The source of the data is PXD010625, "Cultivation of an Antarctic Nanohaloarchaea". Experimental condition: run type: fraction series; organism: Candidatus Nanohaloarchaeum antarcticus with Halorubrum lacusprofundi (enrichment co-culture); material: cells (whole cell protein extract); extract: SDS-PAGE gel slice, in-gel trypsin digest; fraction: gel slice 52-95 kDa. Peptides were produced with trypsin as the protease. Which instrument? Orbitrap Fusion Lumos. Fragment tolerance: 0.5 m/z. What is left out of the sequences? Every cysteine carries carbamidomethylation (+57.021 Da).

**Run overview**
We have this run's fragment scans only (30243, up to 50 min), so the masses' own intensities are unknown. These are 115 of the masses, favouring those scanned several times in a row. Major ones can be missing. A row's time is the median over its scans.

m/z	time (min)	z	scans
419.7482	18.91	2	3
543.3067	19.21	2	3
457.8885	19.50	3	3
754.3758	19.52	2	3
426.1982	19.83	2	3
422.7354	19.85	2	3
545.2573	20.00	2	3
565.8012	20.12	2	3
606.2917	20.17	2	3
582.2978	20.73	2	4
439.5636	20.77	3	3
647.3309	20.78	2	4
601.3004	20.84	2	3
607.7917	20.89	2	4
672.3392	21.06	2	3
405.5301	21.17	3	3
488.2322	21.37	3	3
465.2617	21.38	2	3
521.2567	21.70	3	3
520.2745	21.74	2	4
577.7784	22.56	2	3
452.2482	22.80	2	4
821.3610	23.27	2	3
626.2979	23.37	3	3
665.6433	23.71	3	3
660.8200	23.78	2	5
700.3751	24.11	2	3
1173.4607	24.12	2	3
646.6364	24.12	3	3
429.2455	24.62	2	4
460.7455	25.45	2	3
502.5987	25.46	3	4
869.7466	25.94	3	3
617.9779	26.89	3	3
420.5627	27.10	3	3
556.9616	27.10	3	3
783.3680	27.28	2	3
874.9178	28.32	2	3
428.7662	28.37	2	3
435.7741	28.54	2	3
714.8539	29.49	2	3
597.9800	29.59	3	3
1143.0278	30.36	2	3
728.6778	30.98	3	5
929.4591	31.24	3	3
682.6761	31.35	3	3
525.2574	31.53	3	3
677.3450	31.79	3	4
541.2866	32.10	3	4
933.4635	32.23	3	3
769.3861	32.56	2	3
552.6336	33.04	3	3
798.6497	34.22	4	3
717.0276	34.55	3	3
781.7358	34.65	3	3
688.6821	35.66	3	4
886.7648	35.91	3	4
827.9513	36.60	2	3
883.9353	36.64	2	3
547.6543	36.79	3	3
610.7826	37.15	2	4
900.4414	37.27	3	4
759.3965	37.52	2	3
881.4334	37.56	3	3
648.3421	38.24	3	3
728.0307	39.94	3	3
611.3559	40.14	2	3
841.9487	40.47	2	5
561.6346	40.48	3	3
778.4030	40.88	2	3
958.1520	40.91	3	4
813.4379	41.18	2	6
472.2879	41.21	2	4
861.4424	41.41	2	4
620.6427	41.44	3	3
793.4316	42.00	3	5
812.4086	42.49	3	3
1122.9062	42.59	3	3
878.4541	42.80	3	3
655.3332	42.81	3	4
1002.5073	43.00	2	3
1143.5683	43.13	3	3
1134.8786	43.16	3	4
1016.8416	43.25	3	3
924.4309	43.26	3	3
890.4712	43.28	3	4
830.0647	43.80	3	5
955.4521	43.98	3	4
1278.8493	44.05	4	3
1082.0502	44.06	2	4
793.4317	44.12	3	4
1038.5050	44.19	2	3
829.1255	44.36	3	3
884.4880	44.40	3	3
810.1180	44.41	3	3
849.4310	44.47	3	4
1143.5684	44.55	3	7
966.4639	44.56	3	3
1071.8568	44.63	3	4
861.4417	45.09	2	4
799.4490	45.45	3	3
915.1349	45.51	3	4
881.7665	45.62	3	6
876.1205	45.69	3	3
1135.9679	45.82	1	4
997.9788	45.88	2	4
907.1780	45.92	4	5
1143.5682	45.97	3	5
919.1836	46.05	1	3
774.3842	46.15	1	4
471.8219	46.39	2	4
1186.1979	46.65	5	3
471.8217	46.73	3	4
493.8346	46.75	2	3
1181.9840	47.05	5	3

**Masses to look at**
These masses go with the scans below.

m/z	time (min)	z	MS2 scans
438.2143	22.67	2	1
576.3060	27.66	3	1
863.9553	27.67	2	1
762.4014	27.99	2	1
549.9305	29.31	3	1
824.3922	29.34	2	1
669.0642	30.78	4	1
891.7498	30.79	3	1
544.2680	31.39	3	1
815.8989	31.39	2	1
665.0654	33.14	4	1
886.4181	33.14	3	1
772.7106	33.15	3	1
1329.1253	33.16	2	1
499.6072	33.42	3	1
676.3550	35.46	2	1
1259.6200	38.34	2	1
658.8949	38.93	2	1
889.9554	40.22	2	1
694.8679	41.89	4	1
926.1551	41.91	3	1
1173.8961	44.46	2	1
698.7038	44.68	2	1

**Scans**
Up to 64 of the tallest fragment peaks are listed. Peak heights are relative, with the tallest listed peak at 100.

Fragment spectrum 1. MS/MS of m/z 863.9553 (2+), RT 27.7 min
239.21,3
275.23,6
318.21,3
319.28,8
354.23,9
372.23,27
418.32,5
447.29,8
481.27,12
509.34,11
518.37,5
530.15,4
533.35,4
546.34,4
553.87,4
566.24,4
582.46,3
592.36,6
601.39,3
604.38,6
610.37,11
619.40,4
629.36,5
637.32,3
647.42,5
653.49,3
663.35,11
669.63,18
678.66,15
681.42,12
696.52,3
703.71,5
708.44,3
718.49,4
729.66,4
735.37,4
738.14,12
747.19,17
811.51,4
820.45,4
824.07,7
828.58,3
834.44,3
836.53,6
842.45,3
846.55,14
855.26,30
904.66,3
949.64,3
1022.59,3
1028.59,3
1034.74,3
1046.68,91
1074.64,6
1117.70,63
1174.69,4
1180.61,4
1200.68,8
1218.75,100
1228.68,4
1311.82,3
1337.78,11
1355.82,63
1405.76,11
Top candidate: AYHHTAPITNVYAIR - very high
Peak identities: [(354.23, "b3-H2O"), (372.23, "b3"), (481.27, "a4"), (509.34, "b4"), (582.46, "a5"), (592.36, "b5-H2O"), (604.38, "y5-NH3"), (610.37, "b5"), (653.49, "a6"), (663.35, "b6-H2O"), (669.63, "y12-H2O++"), (678.66, "y12++"), (681.42, "b6"), (718.49, "y6-NH3"), (735.37, "y6"), (738.14, "y13-H2O++"), (747.19, "y13++"), (828.58, "y14++"), (836.53, "y7"), (855.26, "precursor-H2O++"), (949.64, "y8"), (1028.59, "y9-H2O"), (1046.68, "y9"), (1117.70, "y10"), (1200.68, "y11-H2O"), (1218.75, "y11"), (1337.78, "y12-H2O"), (1355.82, "y12")]

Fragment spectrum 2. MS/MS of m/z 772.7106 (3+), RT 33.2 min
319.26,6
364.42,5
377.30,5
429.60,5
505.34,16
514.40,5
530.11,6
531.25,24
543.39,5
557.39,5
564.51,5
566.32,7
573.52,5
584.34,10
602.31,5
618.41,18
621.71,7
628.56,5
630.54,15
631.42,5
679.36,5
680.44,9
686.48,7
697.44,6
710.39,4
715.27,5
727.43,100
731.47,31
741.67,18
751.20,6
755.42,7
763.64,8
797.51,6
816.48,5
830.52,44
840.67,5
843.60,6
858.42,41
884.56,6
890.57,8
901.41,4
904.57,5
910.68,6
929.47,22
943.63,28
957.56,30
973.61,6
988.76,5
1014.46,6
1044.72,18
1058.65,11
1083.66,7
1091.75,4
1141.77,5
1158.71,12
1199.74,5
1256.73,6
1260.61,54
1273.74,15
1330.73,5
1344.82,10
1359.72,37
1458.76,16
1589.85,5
Top candidate: KLWEESGVESDVVMPVPDSGR - very high
Peak identities: [(319.26, "y3"), (364.42, "y7++"), (531.25, "y5"), (557.39, "b4"), (573.52, "b10++"), (680.44, "b12++"), (686.48, "b5"), (710.39, "y7-NH3"), (727.43, "y7"), (755.42, "b6-H2O"), (763.64, "y15-H2O++"), (830.52, "b7"), (858.42, "y8"), (884.56, "b16-H2O++"), (929.47, "b8"), (957.56, "y9"), (1058.65, "b9"), (1260.61, "b11"), (1359.72, "b12"), (1458.76, "b13"), (1589.85, "b14")]

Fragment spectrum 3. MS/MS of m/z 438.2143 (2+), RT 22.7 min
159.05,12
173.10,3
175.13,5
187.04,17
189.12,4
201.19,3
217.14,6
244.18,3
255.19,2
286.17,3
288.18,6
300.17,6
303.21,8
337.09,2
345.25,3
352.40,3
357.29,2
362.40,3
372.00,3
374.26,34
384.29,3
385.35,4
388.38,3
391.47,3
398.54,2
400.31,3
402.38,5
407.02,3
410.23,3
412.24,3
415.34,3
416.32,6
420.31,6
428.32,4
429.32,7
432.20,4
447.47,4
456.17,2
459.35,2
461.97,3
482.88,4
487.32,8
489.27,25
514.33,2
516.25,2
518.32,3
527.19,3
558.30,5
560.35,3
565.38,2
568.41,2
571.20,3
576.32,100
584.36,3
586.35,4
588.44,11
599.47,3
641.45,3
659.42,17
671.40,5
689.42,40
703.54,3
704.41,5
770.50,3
Top candidate: DALSDAGAR - very high
Peak identities: [(159.05, "a2"), (175.13, "y1"), (187.04, "b2"), (286.17, "y3-NH3"), (300.17, "b3"), (303.21, "y3"), (374.26, "y4"), (489.27, "y5"), (558.30, "y6-H2O"), (576.32, "y6"), (671.40, "y7-H2O"), (689.42, "y7")]

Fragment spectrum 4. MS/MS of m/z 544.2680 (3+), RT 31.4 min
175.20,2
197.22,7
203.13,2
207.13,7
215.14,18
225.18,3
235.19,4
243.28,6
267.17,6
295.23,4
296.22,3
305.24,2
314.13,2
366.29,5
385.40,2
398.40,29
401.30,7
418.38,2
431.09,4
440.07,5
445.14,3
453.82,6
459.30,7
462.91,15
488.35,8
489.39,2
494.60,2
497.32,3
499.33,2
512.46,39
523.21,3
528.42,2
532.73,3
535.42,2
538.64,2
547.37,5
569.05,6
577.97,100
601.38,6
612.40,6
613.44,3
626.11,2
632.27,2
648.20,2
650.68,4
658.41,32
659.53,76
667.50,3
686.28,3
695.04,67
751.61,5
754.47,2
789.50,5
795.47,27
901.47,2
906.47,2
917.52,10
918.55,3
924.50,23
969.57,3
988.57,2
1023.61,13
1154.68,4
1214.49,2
Top candidate: ELAYMVEHGLSPER - very high
Peak identities: [(175.20, "y1"), (215.14, "a2"), (225.18, "b2-H2O"), (243.28, "b2"), (398.40, "y7++"), (401.30, "y3"), (453.82, "y8-H2O++"), (459.30, "b4-H2O"), (462.91, "y8++"), (488.35, "y4"), (489.39, "y4 13C"), (512.46, "y9++"), (577.97, "y10++"), (601.38, "y5"), (658.41, "y6"), (659.53, "y11++"), (695.04, "y12++"), (751.61, "y13++"), (795.47, "y7"), (906.47, "y8-H2O"), (924.50, "y8"), (1023.61, "y9"), (1154.68, "y10")]

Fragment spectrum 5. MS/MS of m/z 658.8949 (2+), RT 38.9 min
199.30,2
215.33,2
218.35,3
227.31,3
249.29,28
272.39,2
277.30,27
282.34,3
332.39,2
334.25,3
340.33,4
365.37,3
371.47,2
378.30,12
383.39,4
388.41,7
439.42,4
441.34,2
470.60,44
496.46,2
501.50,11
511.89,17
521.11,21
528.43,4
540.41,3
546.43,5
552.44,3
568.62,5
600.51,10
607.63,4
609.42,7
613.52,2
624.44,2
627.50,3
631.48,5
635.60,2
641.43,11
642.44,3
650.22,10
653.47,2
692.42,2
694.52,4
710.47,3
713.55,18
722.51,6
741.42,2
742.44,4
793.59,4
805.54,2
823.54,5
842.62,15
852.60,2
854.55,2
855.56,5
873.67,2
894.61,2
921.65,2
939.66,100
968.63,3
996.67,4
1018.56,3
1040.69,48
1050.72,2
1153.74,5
Top candidate: YLTPELVLGIAK - very high
Peak identities: [(218.35, "y2"), (249.29, "a2"), (277.30, "b2"), (378.30, "b3"), (388.41, "y4"), (470.60, "y9++"), (501.50, "y5"), (511.89, "y10-H2O++"), (521.11, "y10++"), (600.51, "y6"), (650.22, "precursor-H2O++"), (713.55, "y7"), (842.62, "y8"), (921.65, "y9-H2O"), (939.66, "y9"), (968.63, "b9-H2O"), (1040.69, "y10")]

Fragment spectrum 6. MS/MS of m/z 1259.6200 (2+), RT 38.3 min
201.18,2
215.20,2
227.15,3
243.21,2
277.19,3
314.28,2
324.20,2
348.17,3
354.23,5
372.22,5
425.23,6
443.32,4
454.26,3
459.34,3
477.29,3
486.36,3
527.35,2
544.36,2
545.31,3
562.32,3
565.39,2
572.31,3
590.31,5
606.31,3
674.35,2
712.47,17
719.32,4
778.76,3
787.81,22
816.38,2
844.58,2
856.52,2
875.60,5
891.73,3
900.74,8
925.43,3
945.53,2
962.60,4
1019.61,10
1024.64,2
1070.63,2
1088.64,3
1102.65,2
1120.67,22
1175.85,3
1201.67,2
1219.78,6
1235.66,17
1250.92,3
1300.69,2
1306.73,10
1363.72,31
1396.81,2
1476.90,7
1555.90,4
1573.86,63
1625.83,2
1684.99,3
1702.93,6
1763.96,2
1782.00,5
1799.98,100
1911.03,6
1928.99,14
Top candidate: ELEAFEPEPLGADTGSYPELVVR - very high
Peak identities: [(215.20, "a2"), (243.21, "b2"), (354.23, "b3-H2O"), (372.22, "b3"), (425.23, "b4-H2O"), (443.32, "b4"), (486.36, "y4"), (562.32, "a5"), (572.31, "b5-H2O"), (590.31, "b5"), (712.47, "y6"), (719.32, "b6"), (787.81, "y15++"), (816.38, "b7"), (875.60, "y7"), (900.74, "y17++"), (962.60, "y8"), (1019.61, "y9"), (1024.64, "b9-H2O"), (1102.65, "y10-H2O"), (1120.67, "y10"), (1235.66, "y11"), (1306.73, "y12"), (1363.72, "y13"), (1476.90, "y14"), (1555.90, "y15-H2O"), (1573.86, "y15"), (1625.83, "b16-H2O"), (1684.99, "y16-H2O"), (1702.93, "y16"), (1782.00, "y17-H2O"), (1799.98, "y17"), (1911.03, "y18-H2O"), (1928.99, "y18")]

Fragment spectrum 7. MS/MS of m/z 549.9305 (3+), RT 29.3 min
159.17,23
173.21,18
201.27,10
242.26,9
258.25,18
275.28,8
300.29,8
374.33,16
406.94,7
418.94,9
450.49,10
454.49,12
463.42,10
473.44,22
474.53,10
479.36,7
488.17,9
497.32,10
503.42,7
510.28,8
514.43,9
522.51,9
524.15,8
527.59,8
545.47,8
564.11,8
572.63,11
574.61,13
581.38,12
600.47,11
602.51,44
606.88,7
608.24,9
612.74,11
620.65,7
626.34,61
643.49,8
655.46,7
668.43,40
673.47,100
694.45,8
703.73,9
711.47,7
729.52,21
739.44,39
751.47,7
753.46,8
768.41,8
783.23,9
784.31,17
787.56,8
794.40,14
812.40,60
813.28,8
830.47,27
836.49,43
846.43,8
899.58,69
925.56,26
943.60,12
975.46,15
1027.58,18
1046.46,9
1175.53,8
Top candidate: SHNTGEWYAEVVQK - very high
Peak identities: [(159.17, "imm. W"), (258.25, "y2-NH3"), (275.28, "y2"), (374.33, "y3"), (406.94, "b7++"), (418.94, "y7++"), (473.44, "y4"), (474.53, "y4 13C"), (488.17, "b8++"), (497.32, "b5"), (602.51, "y5"), (608.24, "b6-H2O"), (626.34, "b6"), (673.47, "y6"), (751.47, "b13++"), (794.40, "b7-H2O"), (812.40, "b7"), (813.28, "b7 13C"), (836.49, "y7"), (975.46, "b8"), (1046.46, "b9"), (1175.53, "b10")]

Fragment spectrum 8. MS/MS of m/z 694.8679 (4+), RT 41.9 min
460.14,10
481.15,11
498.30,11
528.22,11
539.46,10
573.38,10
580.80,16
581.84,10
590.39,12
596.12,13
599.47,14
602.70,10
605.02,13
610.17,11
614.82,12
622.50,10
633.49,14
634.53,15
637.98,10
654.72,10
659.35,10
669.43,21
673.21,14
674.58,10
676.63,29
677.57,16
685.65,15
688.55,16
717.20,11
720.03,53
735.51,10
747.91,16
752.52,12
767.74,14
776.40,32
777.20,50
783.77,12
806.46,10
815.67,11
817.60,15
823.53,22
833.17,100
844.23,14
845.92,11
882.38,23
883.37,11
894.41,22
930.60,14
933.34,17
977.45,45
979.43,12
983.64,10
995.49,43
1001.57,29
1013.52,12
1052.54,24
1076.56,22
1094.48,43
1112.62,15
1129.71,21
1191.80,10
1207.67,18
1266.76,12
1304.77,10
Top candidate: ENYEHPAATVLLTAHQALEDLVLTK - very high
Peak identities: [(573.38, "y5"), (669.43, "y12++"), (688.55, "y6"), (720.03, "y13++"), (776.40, "y14++"), (815.67, "b15-H2O++"), (817.60, "y7"), (833.17, "y15++"), (930.60, "y8"), (933.34, "y17++"), (983.64, "y9-H2O"), (995.49, "b9-H2O"), (1001.57, "y9"), (1013.52, "b9"), (1112.62, "b10"), (1129.71, "y10"), (1207.67, "b11-H2O"), (1266.76, "y11")]

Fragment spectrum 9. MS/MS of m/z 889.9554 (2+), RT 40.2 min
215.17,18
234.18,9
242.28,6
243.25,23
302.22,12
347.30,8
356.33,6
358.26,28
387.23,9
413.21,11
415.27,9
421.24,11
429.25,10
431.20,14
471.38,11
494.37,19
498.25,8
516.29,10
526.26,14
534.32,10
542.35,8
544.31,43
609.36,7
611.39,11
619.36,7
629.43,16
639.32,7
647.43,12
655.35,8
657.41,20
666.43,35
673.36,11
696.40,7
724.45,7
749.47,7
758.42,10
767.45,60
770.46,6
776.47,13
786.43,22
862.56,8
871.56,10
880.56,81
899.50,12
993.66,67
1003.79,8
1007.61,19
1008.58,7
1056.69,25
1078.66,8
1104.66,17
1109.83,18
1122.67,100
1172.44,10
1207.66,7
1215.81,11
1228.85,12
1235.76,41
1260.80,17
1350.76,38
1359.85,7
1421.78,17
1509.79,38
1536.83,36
Top candidate: LEDADIEILTGDFISK - very high
Peak identities: [(215.17, "a2"), (234.18, "y2"), (243.25, "b2"), (347.30, "y3"), (358.26, "b3"), (429.25, "b4"), (494.37, "y4"), (516.29, "a5"), (526.26, "b5-H2O"), (544.31, "b5"), (609.36, "y5"), (629.43, "a6"), (639.32, "b6-H2O"), (657.41, "b6"), (666.43, "y6"), (749.47, "y7-H2O"), (758.42, "a7"), (767.45, "y7"), (786.43, "b7"), (862.56, "y8-H2O"), (871.56, "a8"), (880.56, "y8"), (899.50, "b8"), (993.66, "y9"), (1104.66, "y10-H2O"), (1122.67, "y10"), (1235.76, "y11"), (1350.76, "y12"), (1421.78, "y13"), (1536.83, "y14")]

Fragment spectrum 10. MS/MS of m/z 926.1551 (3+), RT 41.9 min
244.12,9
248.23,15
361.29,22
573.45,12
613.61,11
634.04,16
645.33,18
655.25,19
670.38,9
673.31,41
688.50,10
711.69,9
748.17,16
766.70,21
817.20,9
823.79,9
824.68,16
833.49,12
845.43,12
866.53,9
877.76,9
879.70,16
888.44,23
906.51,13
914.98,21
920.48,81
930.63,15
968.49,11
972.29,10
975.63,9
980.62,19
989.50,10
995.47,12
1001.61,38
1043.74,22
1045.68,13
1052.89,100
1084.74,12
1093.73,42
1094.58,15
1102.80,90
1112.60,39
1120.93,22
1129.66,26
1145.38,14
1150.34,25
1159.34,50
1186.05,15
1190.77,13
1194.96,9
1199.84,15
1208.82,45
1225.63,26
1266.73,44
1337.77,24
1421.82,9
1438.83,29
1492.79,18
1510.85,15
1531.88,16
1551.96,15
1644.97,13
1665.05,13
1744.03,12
The same neutral mass as scan 8, in a different charge state and at about the same time. The peaks in common include scan 8's b10, y5, y6, y8, y9, y10 and y11.
Top candidate: ENYEHPAATVLLTAHQALEDLVLTK - very high
Peak identities: [(244.12, "b2"), (248.23, "y2"), (361.29, "y3"), (573.45, "y5"), (613.61, "b11++"), (634.04, "y11++"), (645.33, "a5"), (655.25, "b5-H2O"), (673.31, "b5"), (688.50, "y6"), (845.43, "y23+++"), (879.70, "b16-H2O++"), (888.44, "b16++"), (914.98, "b17-H2O++"), (920.48, "precursor-H2O+++"), (930.63, "y8"), (968.49, "y18++"), (980.62, "b18++"), (995.47, "b9-H2O"), (1001.61, "y9"), (1043.74, "y20-H2O++"), (1052.89, "y20++"), (1093.73, "b20-H2O++"), (1102.80, "b20++"), (1112.60, "b10"), (1129.66, "y10"), (1150.34, "b21-H2O++"), (1159.34, "b21++"), (1186.05, "y22++"), (1199.84, "b22-H2O++"), (1208.82, "b22++"), (1225.63, "b11"), (1266.73, "y11"), (1337.77, "y12"), (1421.82, "y13-NH3 or b13-H2O"), (1438.83, "y13"), (1492.79, "b14-H2O"), (1510.85, "b14"), (1551.96, "y14"), (1665.05, "y15")]

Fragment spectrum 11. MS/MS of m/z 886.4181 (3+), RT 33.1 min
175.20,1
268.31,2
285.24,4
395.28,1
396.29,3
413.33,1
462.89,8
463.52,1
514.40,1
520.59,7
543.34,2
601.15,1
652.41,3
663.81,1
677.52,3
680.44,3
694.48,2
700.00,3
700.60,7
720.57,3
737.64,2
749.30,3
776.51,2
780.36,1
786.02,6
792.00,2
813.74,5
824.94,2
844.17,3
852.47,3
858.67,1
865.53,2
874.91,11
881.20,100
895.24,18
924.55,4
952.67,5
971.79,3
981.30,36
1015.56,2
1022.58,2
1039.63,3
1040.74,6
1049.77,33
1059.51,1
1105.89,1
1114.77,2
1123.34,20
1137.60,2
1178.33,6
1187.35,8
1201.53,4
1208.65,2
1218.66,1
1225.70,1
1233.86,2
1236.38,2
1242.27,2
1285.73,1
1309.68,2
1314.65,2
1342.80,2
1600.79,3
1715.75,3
Top candidate: QGVQFHGDYGELTADDMVYSIRR - very high
Peak identities: [(285.24, "b3"), (396.29, "b4-NH3"), (462.89, "y7++"), (520.59, "y8++"), (677.52, "y5-NH3"), (680.44, "b6-NH3"), (694.48, "y5"), (720.57, "y12++"), (749.30, "y19+++"), (813.74, "y14++"), (824.94, "y21+++"), (852.47, "b8-NH3"), (895.24, "y15++"), (924.55, "y7"), (952.67, "y16++"), (981.30, "y17++"), (1039.63, "y8"), (1049.77, "y18++"), (1123.34, "y19++"), (1137.60, "y9-NH3"), (1187.35, "y20++"), (1201.53, "b11-NH3"), (1208.65, "y10-NH3"), (1309.68, "y11-NH3"), (1314.65, "b12-NH3"), (1600.79, "b15-H2O"), (1715.75, "b16-H2O")]

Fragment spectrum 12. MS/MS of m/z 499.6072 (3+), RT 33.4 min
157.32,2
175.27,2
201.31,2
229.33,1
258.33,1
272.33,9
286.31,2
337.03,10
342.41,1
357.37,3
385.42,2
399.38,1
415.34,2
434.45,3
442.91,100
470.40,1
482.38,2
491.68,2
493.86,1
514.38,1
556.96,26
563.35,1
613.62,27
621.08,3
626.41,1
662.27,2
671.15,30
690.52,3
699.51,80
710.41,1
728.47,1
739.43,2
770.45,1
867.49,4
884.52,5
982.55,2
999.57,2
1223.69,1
Top candidate: VGDLLDPDVLRQ[Deamidated]R - high
Peak identities: [(175.27, "y1"), (272.33, "b3"), (286.31, "y2-H2O"), (337.03, "y5++"), (357.37, "a4"), (385.42, "b4"), (442.91, "y7++"), (556.96, "y9++"), (613.62, "y10++ or b6"), (671.15, "y11++"), (690.52, "y12-H2O++"), (699.51, "y12++")]

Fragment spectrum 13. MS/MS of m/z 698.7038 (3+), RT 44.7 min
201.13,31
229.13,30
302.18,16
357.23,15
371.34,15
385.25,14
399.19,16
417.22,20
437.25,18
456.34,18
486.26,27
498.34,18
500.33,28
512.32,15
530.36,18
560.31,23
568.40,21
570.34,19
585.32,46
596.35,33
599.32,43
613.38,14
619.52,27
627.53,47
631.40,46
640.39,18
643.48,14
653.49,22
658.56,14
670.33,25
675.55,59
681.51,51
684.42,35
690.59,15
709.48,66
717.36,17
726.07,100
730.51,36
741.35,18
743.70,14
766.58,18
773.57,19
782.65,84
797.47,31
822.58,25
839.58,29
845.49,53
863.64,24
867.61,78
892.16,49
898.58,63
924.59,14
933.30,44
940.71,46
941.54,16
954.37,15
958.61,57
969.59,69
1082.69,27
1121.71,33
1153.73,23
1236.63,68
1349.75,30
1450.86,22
Top candidate: DLMGLLTLDYLDVAAKEGR with an M+1 precursor - very high
Peak identities: [(201.13, "a2"), (229.13, "b2"), (399.19, "b4-H2O"), (417.22, "b4"), (512.32, "b5-H2O"), (530.36, "b5"), (560.31, "y5"), (568.40, "b10++"), (613.38, "y6-H2O"), (631.40, "y6"), (643.48, "b6"), (675.55, "y12++"), (726.07, "y13++"), (730.51, "y7"), (773.57, "y14-H2O++"), (782.65, "y14++"), (845.49, "y8"), (867.61, "y16++"), (933.30, "y17++"), (958.61, "y9"), (1121.71, "y10"), (1236.63, "y11"), (1349.75, "y12"), (1450.86, "y13")]

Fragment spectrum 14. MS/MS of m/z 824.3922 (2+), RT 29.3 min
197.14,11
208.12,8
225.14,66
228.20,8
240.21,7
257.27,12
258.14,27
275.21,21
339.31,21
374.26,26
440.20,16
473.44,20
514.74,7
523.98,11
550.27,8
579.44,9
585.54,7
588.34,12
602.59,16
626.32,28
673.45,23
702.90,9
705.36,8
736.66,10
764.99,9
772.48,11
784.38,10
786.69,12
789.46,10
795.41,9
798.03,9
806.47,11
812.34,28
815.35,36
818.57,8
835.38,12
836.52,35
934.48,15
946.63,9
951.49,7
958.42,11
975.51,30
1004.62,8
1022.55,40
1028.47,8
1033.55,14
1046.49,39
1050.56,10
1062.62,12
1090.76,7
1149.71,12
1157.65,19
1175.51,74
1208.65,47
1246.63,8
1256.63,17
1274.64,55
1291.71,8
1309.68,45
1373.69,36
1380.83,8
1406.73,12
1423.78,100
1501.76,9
The same neutral mass as scan 7, at another charge and at about the same time. Shared peaks include scan 7's b8, b9, b10, y2, y3, y4, y6 and y7.
Top candidate: SHNTGEWYAEVVQK - very high
Peak identities: [(197.14, "a2"), (208.12, "b2-NH3"), (225.14, "b2"), (257.27, "y2-H2O"), (258.14, "y2-NH3"), (275.21, "y2"), (339.31, "b3"), (374.26, "y3"), (440.20, "b4"), (473.44, "y4"), (514.74, "b9-H2O++"), (523.98, "b9++"), (585.54, "y5-NH3"), (588.34, "b10++"), (626.32, "b6"), (673.45, "y6"), (784.38, "a7"), (795.41, "b7-NH3"), (812.34, "b7"), (815.35, "precursor-H2O++"), (818.57, "y7-H2O"), (836.52, "y7"), (958.42, "b8-NH3"), (975.51, "b8"), (1004.62, "y8-H2O"), (1022.55, "y8"), (1028.47, "b9-H2O"), (1046.49, "b9"), (1175.51, "b10"), (1208.65, "y10"), (1246.63, "a11"), (1256.63, "b11-H2O"), (1274.64, "b11"), (1291.71, "y11-H2O"), (1309.68, "y11"), (1373.69, "b12"), (1406.73, "y12-NH3"), (1423.78, "y12"), (1501.76, "b13")]

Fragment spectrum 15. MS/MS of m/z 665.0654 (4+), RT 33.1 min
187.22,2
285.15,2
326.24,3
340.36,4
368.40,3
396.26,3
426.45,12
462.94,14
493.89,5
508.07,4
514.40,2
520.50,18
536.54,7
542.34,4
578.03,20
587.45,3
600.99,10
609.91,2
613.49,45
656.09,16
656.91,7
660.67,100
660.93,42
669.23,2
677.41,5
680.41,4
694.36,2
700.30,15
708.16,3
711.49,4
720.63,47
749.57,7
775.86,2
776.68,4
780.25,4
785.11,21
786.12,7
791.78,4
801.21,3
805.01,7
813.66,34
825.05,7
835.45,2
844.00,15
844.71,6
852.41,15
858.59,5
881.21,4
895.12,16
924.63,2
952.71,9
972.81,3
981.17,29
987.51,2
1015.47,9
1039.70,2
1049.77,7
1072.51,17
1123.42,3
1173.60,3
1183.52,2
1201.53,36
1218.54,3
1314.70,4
Same neutral mass as scan 11, in a different charge state and at about the same time. Recurring here: scan 11's y8, y8++, y12++, y14++, y15++, y16++, y17++ and y18++.
Top candidate: QGVQFHGDYGELTADDMVYSIRR - very high
Peak identities: [(285.15, "b3"), (396.26, "b4-NH3"), (426.45, "b8-H2O++ or y3-H2O"), (462.94, "y7++"), (514.40, "y4-NH3"), (520.50, "y8++"), (542.34, "b5-H2O"), (578.03, "y9++"), (600.99, "b11-H2O++"), (609.91, "b11++"), (613.49, "y10++"), (660.67, "precursor-H2O++++"), (677.41, "y5-NH3"), (680.41, "b6-NH3"), (694.36, "y5"), (700.30, "y18+++"), (720.63, "y12++"), (785.11, "y13++"), (813.66, "y14++"), (844.00, "y22+++"), (852.41, "b8-NH3"), (895.12, "y15++"), (952.71, "y16++"), (981.17, "y17++"), (1015.47, "b9-NH3"), (1039.70, "y8"), (1049.77, "y18++"), (1072.51, "b10-NH3"), (1218.54, "b11")]

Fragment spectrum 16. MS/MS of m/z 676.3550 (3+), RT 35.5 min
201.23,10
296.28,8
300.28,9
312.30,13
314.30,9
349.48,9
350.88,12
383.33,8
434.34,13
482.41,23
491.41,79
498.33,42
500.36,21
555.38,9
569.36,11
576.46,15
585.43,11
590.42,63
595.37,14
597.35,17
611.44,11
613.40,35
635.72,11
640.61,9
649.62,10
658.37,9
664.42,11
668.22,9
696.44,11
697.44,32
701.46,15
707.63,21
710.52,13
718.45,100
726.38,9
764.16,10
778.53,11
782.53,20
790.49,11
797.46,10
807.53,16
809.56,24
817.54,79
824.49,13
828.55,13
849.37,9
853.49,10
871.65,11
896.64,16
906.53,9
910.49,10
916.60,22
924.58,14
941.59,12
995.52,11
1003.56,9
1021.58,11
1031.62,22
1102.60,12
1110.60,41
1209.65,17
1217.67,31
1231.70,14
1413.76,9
Top candidate: EAIADLPVDADVVQVGSTAR with an M+1 precursor - very high
Peak identities: [(201.23, "b2"), (296.28, "b3-H2O"), (314.30, "b3"), (434.34, "y4"), (491.41, "y5"), (498.33, "b10++"), (500.36, "b5"), (585.43, "a6"), (590.42, "y6"), (595.37, "b6-H2O"), (613.40, "b6"), (701.46, "y7-NH3"), (707.63, "y14++"), (710.52, "b7"), (718.45, "y7"), (764.16, "y15++"), (809.56, "b8"), (817.54, "y8"), (906.53, "b9-H2O"), (916.60, "y9"), (924.58, "b9"), (995.52, "b10"), (1031.62, "y10"), (1102.60, "y11"), (1110.60, "b11"), (1209.65, "b12"), (1217.67, "y12"), (1413.76, "y14")]

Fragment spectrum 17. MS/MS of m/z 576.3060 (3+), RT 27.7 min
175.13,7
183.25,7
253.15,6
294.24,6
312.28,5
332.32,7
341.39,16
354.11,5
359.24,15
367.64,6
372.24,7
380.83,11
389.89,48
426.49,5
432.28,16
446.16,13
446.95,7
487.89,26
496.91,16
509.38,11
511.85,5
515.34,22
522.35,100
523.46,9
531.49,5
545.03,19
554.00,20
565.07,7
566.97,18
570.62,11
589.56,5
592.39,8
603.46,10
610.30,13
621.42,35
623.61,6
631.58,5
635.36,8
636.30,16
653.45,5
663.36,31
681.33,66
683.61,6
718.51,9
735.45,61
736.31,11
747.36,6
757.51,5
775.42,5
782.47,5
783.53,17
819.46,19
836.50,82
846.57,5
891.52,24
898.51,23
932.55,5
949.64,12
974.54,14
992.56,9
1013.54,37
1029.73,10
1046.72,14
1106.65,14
Same neutral mass as scan 1, at another charge and at about the same time. The peaks in common include scan 1's b3, b4, b5, b6, y6, y7, y8 and y9.
Top candidate: AYHHTAPITNVYAIR - very high
Peak identities: [(175.13, "y1"), (341.39, "b6++"), (354.11, "b3-H2O"), (359.24, "y3"), (372.24, "b3"), (380.83, "b7-H2O++"), (389.89, "b7++"), (446.16, "b8++"), (487.89, "b9-H2O++"), (496.91, "b9++"), (509.38, "b4"), (522.35, "y4"), (523.46, "y4 13C"), (545.03, "b10-H2O++"), (554.00, "b10++"), (570.62, "precursor-H2O+++"), (592.39, "b5-H2O"), (603.46, "b11++ or y5-H2O"), (610.30, "b5"), (621.42, "y5"), (663.36, "b6-H2O"), (681.33, "b6"), (718.51, "y6-NH3"), (735.45, "y6"), (736.31, "y6 13C"), (819.46, "y7-NH3 or y14-H2O++"), (836.50, "y7"), (891.52, "b8"), (932.55, "y8-NH3"), (949.64, "y8"), (974.54, "b9-H2O"), (992.56, "b9"), (1046.72, "y9"), (1106.65, "b10")]

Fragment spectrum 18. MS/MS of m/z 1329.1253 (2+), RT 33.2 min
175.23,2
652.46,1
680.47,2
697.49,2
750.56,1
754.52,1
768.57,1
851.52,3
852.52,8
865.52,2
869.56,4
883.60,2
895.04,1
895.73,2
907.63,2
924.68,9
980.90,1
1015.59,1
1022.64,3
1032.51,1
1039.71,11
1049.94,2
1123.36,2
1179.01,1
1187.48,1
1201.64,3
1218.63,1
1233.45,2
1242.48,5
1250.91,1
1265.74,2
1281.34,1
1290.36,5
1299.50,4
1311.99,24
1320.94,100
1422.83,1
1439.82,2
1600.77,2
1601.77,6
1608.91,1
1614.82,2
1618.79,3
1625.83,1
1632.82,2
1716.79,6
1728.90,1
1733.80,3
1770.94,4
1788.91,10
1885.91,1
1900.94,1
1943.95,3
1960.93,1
The same neutral mass as scan 15, at another charge and at about the same time. The peaks in common include that scan's b11, y8 and y18++.
Top candidate: QGVQFHGDYGELTADDMVYSIRR - very high
Peak identities: [(175.23, "y1"), (680.47, "b6-NH3"), (851.52, "b8-H2O"), (852.52, "b8-NH3"), (869.56, "b8"), (924.68, "y7"), (1022.64, "y8-NH3"), (1032.51, "b9"), (1039.71, "y8"), (1049.94, "y18++"), (1123.36, "y19++"), (1201.64, "b11-NH3"), (1218.63, "b11"), (1600.77, "b15-H2O"), (1601.77, "b15-NH3"), (1618.79, "b15"), (1716.79, "b16-NH3"), (1733.80, "b16"), (1770.94, "y15-H2O"), (1788.91, "y15"), (1885.91, "y16-H2O"), (1943.95, "y17-NH3")]

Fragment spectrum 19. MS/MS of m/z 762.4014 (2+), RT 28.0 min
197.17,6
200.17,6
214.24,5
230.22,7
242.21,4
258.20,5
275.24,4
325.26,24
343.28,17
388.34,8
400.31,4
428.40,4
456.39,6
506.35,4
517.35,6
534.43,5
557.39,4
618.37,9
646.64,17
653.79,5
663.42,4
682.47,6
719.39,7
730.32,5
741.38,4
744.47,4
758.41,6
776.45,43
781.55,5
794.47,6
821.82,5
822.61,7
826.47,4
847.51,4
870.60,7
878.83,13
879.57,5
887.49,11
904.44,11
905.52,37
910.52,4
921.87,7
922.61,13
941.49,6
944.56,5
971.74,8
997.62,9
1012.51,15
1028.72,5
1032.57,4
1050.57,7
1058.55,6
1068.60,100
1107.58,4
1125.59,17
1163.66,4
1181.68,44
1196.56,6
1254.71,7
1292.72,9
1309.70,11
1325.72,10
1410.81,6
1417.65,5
Top candidate: ITQIYEGTTEIQK - very high
Peak identities: [(197.17, "b2-H2O"), (258.20, "y2-NH3"), (275.24, "y2"), (325.26, "b3-H2O"), (343.28, "b3"), (388.34, "y3"), (428.40, "a4"), (456.39, "b4"), (517.35, "y4"), (618.37, "y5"), (646.64, "y11-H2O++"), (719.39, "y6"), (758.41, "y7-H2O"), (776.45, "y7"), (887.49, "y8-H2O"), (905.52, "y8"), (1050.57, "y9-H2O"), (1068.60, "y9"), (1163.66, "y10-H2O"), (1181.68, "y10"), (1292.72, "y11-NH3"), (1309.70, "y11"), (1410.81, "y12")]

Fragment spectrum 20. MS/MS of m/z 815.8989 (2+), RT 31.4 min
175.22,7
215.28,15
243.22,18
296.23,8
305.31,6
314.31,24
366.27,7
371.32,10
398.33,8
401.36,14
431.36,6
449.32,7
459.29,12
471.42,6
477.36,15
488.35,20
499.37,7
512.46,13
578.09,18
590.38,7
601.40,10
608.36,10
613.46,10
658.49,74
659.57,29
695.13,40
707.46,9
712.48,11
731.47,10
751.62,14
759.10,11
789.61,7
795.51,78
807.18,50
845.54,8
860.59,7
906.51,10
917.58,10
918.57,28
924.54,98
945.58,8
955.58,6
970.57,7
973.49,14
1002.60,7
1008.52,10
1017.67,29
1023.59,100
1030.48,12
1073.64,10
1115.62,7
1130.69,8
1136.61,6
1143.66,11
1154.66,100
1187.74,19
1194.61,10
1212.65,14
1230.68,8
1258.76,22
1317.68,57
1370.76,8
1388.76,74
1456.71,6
Same neutral mass as scan 4, in a different charge state and at about the same time. The peaks in common include scan 4's y7++, y8, y9, y9++, y10, y10++, y12++ and y13++.
Top candidate: ELAYMVEHGLSPER - very high
Peak identities: [(175.22, "y1"), (215.28, "a2"), (243.22, "b2"), (296.23, "b3-H2O"), (314.31, "b3"), (398.33, "y7++"), (401.36, "y3"), (449.32, "a4"), (459.29, "b4-H2O"), (471.42, "y4-NH3"), (477.36, "b4"), (488.35, "y4"), (512.46, "y9++"), (578.09, "y10++"), (590.38, "b5-H2O"), (601.40, "y5"), (608.36, "b5"), (658.49, "y6"), (695.13, "y12++"), (707.46, "b6"), (751.62, "y13++"), (795.51, "y7"), (807.18, "precursor-H2O++"), (906.51, "y8-H2O"), (924.54, "y8"), (945.58, "a8"), (955.58, "b8-H2O"), (973.49, "b8"), (1002.60, "a9"), (1023.59, "y9"), (1030.48, "b9"), (1115.62, "a10"), (1136.61, "y10-H2O"), (1143.66, "b10"), (1154.66, "y10"), (1212.65, "b11-H2O"), (1230.68, "b11"), (1317.68, "y11"), (1370.76, "y12-H2O"), (1388.76, "y12"), (1456.71, "b13")]

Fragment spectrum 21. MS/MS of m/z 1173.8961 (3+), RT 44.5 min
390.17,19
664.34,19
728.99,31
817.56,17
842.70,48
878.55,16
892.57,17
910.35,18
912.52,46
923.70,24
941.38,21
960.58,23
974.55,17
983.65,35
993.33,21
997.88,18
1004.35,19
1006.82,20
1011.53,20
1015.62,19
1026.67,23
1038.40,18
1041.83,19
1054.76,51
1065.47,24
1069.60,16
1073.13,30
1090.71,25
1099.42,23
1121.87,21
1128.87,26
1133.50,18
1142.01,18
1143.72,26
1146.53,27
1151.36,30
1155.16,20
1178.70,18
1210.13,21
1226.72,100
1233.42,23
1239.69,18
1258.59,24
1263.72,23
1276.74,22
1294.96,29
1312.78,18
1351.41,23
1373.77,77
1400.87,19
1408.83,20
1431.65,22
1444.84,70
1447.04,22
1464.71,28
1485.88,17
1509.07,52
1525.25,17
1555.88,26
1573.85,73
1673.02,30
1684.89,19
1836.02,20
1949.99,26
Top candidate: YPEIAQDNPAYHGINYVEAFGDAAFTFAAVTR with an M+1 precursor - very high
Peak identities: [(390.17, "b3"), (664.34, "y6"), (728.99, "b13++"), (817.56, "b7"), (842.70, "b15++"), (912.52, "y8"), (983.65, "y9"), (1011.53, "b9-NH3"), (1054.76, "y10"), (1226.72, "y12"), (1233.42, "b22++"), (1294.96, "y24++"), (1373.77, "y13"), (1444.84, "y14"), (1509.07, "y28++"), (1555.88, "y15-H2O"), (1573.85, "y15"), (1673.02, "b31++ or y16"), (1836.02, "y17"), (1949.99, "y18")]

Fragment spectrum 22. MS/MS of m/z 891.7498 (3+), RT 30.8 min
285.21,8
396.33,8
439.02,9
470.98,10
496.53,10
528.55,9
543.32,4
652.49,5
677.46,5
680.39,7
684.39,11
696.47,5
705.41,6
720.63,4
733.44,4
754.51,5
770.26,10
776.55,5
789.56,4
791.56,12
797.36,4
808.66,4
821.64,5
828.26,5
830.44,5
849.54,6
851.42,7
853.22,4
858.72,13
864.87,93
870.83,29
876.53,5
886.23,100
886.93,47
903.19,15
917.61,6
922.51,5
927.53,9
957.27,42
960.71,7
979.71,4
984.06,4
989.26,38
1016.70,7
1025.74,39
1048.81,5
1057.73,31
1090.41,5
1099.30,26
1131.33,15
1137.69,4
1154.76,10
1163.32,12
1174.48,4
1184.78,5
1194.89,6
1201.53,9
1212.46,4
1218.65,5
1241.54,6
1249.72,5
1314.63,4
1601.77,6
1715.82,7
Compared with scan 18, the neutral mass is about 15.99 Da heavier. Recurring here: scan 18's b11. Moved by the same mass, divided by the ion's charge: that scan's y18++ to 1057.73, y19++ to 1131.33.
Top candidate: QGVQFHGDYGELTADDM[Oxidation]VYSIRR - very high
Peak identities: [(285.21, "b3"), (396.33, "b4-NH3"), (470.98, "y7++"), (528.55, "y8++"), (543.32, "b5-NH3"), (677.46, "y5-NH3"), (680.39, "b6-NH3"), (821.64, "y14++"), (851.42, "b8-H2O"), (858.72, "b16-H2O++ or b16-NH3++"), (903.19, "y15++"), (922.51, "y7-H2O"), (960.71, "y16++"), (989.26, "y17++"), (1057.73, "y18++"), (1131.33, "y19++"), (1201.53, "b11-NH3"), (1218.65, "b11"), (1241.54, "y10"), (1314.63, "b12-NH3"), (1601.77, "b15-NH3"), (1715.82, "b16-H2O")]

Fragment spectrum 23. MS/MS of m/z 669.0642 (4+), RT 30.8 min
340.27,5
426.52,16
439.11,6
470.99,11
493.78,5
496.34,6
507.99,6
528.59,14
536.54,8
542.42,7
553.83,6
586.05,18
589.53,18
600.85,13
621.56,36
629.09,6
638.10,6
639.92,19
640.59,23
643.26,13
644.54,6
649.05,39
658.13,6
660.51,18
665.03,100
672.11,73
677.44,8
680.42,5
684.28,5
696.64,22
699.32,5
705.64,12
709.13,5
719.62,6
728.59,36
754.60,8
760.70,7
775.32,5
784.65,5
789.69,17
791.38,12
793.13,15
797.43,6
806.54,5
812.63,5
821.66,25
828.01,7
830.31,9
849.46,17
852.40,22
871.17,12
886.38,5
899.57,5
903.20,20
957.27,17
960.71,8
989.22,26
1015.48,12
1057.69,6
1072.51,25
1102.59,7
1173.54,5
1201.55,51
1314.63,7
Same neutral mass as scan 22, in a different charge state and at about the same time. The peaks in common include scan 22's y7++, y8++, y14++, y15++, y16++, y17++ and y18++.
Top candidate: QGVQFHGDYGELTADDM[Oxidation]VYSIRR - very high
Peak identities: [(470.99, "y7++"), (528.59, "y8++"), (586.05, "y9++"), (600.85, "b11-H2O++"), (621.56, "y10++"), (672.11, "y11++"), (677.44, "y5-NH3"), (705.64, "y18+++"), (728.59, "y12++"), (793.13, "y13++"), (821.66, "y14++"), (830.31, "y21+++"), (849.46, "y22+++"), (852.40, "b8-NH3"), (903.20, "y15++"), (960.71, "y16++"), (989.22, "y17++"), (1015.48, "b9-NH3"), (1057.69, "y18++")]

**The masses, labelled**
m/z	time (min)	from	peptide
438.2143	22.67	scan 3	DALSDAGAR
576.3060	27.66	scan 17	AYHHTAPITNVYAIR
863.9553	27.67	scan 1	AYHHTAPITNVYAIR
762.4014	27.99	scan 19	ITQIYEGTTEIQK
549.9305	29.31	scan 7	SHNTGEWYAEVVQK
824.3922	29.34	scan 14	SHNTGEWYAEVVQK
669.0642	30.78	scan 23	QGVQFHGDYGELTADDM[Oxidation]VYSIRR
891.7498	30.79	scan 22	QGVQFHGDYGELTADDM[Oxidation]VYSIRR
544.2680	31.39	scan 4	ELAYMVEHGLSPER
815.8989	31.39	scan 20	ELAYMVEHGLSPER
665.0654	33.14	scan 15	QGVQFHGDYGELTADDMVYSIRR
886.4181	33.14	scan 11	QGVQFHGDYGELTADDMVYSIRR
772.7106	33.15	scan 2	KLWEESGVESDVVMPVPDSGR
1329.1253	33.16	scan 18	QGVQFHGDYGELTADDMVYSIRR
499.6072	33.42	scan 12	VGDLLDPDVLRQ[Deamidated]R
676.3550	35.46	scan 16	EAIADLPVDADVVQVGSTAR with an M+1 precursor
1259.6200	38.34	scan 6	ELEAFEPEPLGADTGSYPELVVR
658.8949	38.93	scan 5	YLTPELVLGIAK
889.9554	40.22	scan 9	LEDADIEILTGDFISK
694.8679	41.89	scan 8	ENYEHPAATVLLTAHQALEDLVLTK
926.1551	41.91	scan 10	ENYEHPAATVLLTAHQALEDLVLTK
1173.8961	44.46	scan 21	YPEIAQDNPAYHGINYVEAFGDAAFTFAAVTR with an M+1 precursor
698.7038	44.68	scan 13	DLMGLLTLDYLDVAAKEGR with an M+1 precursor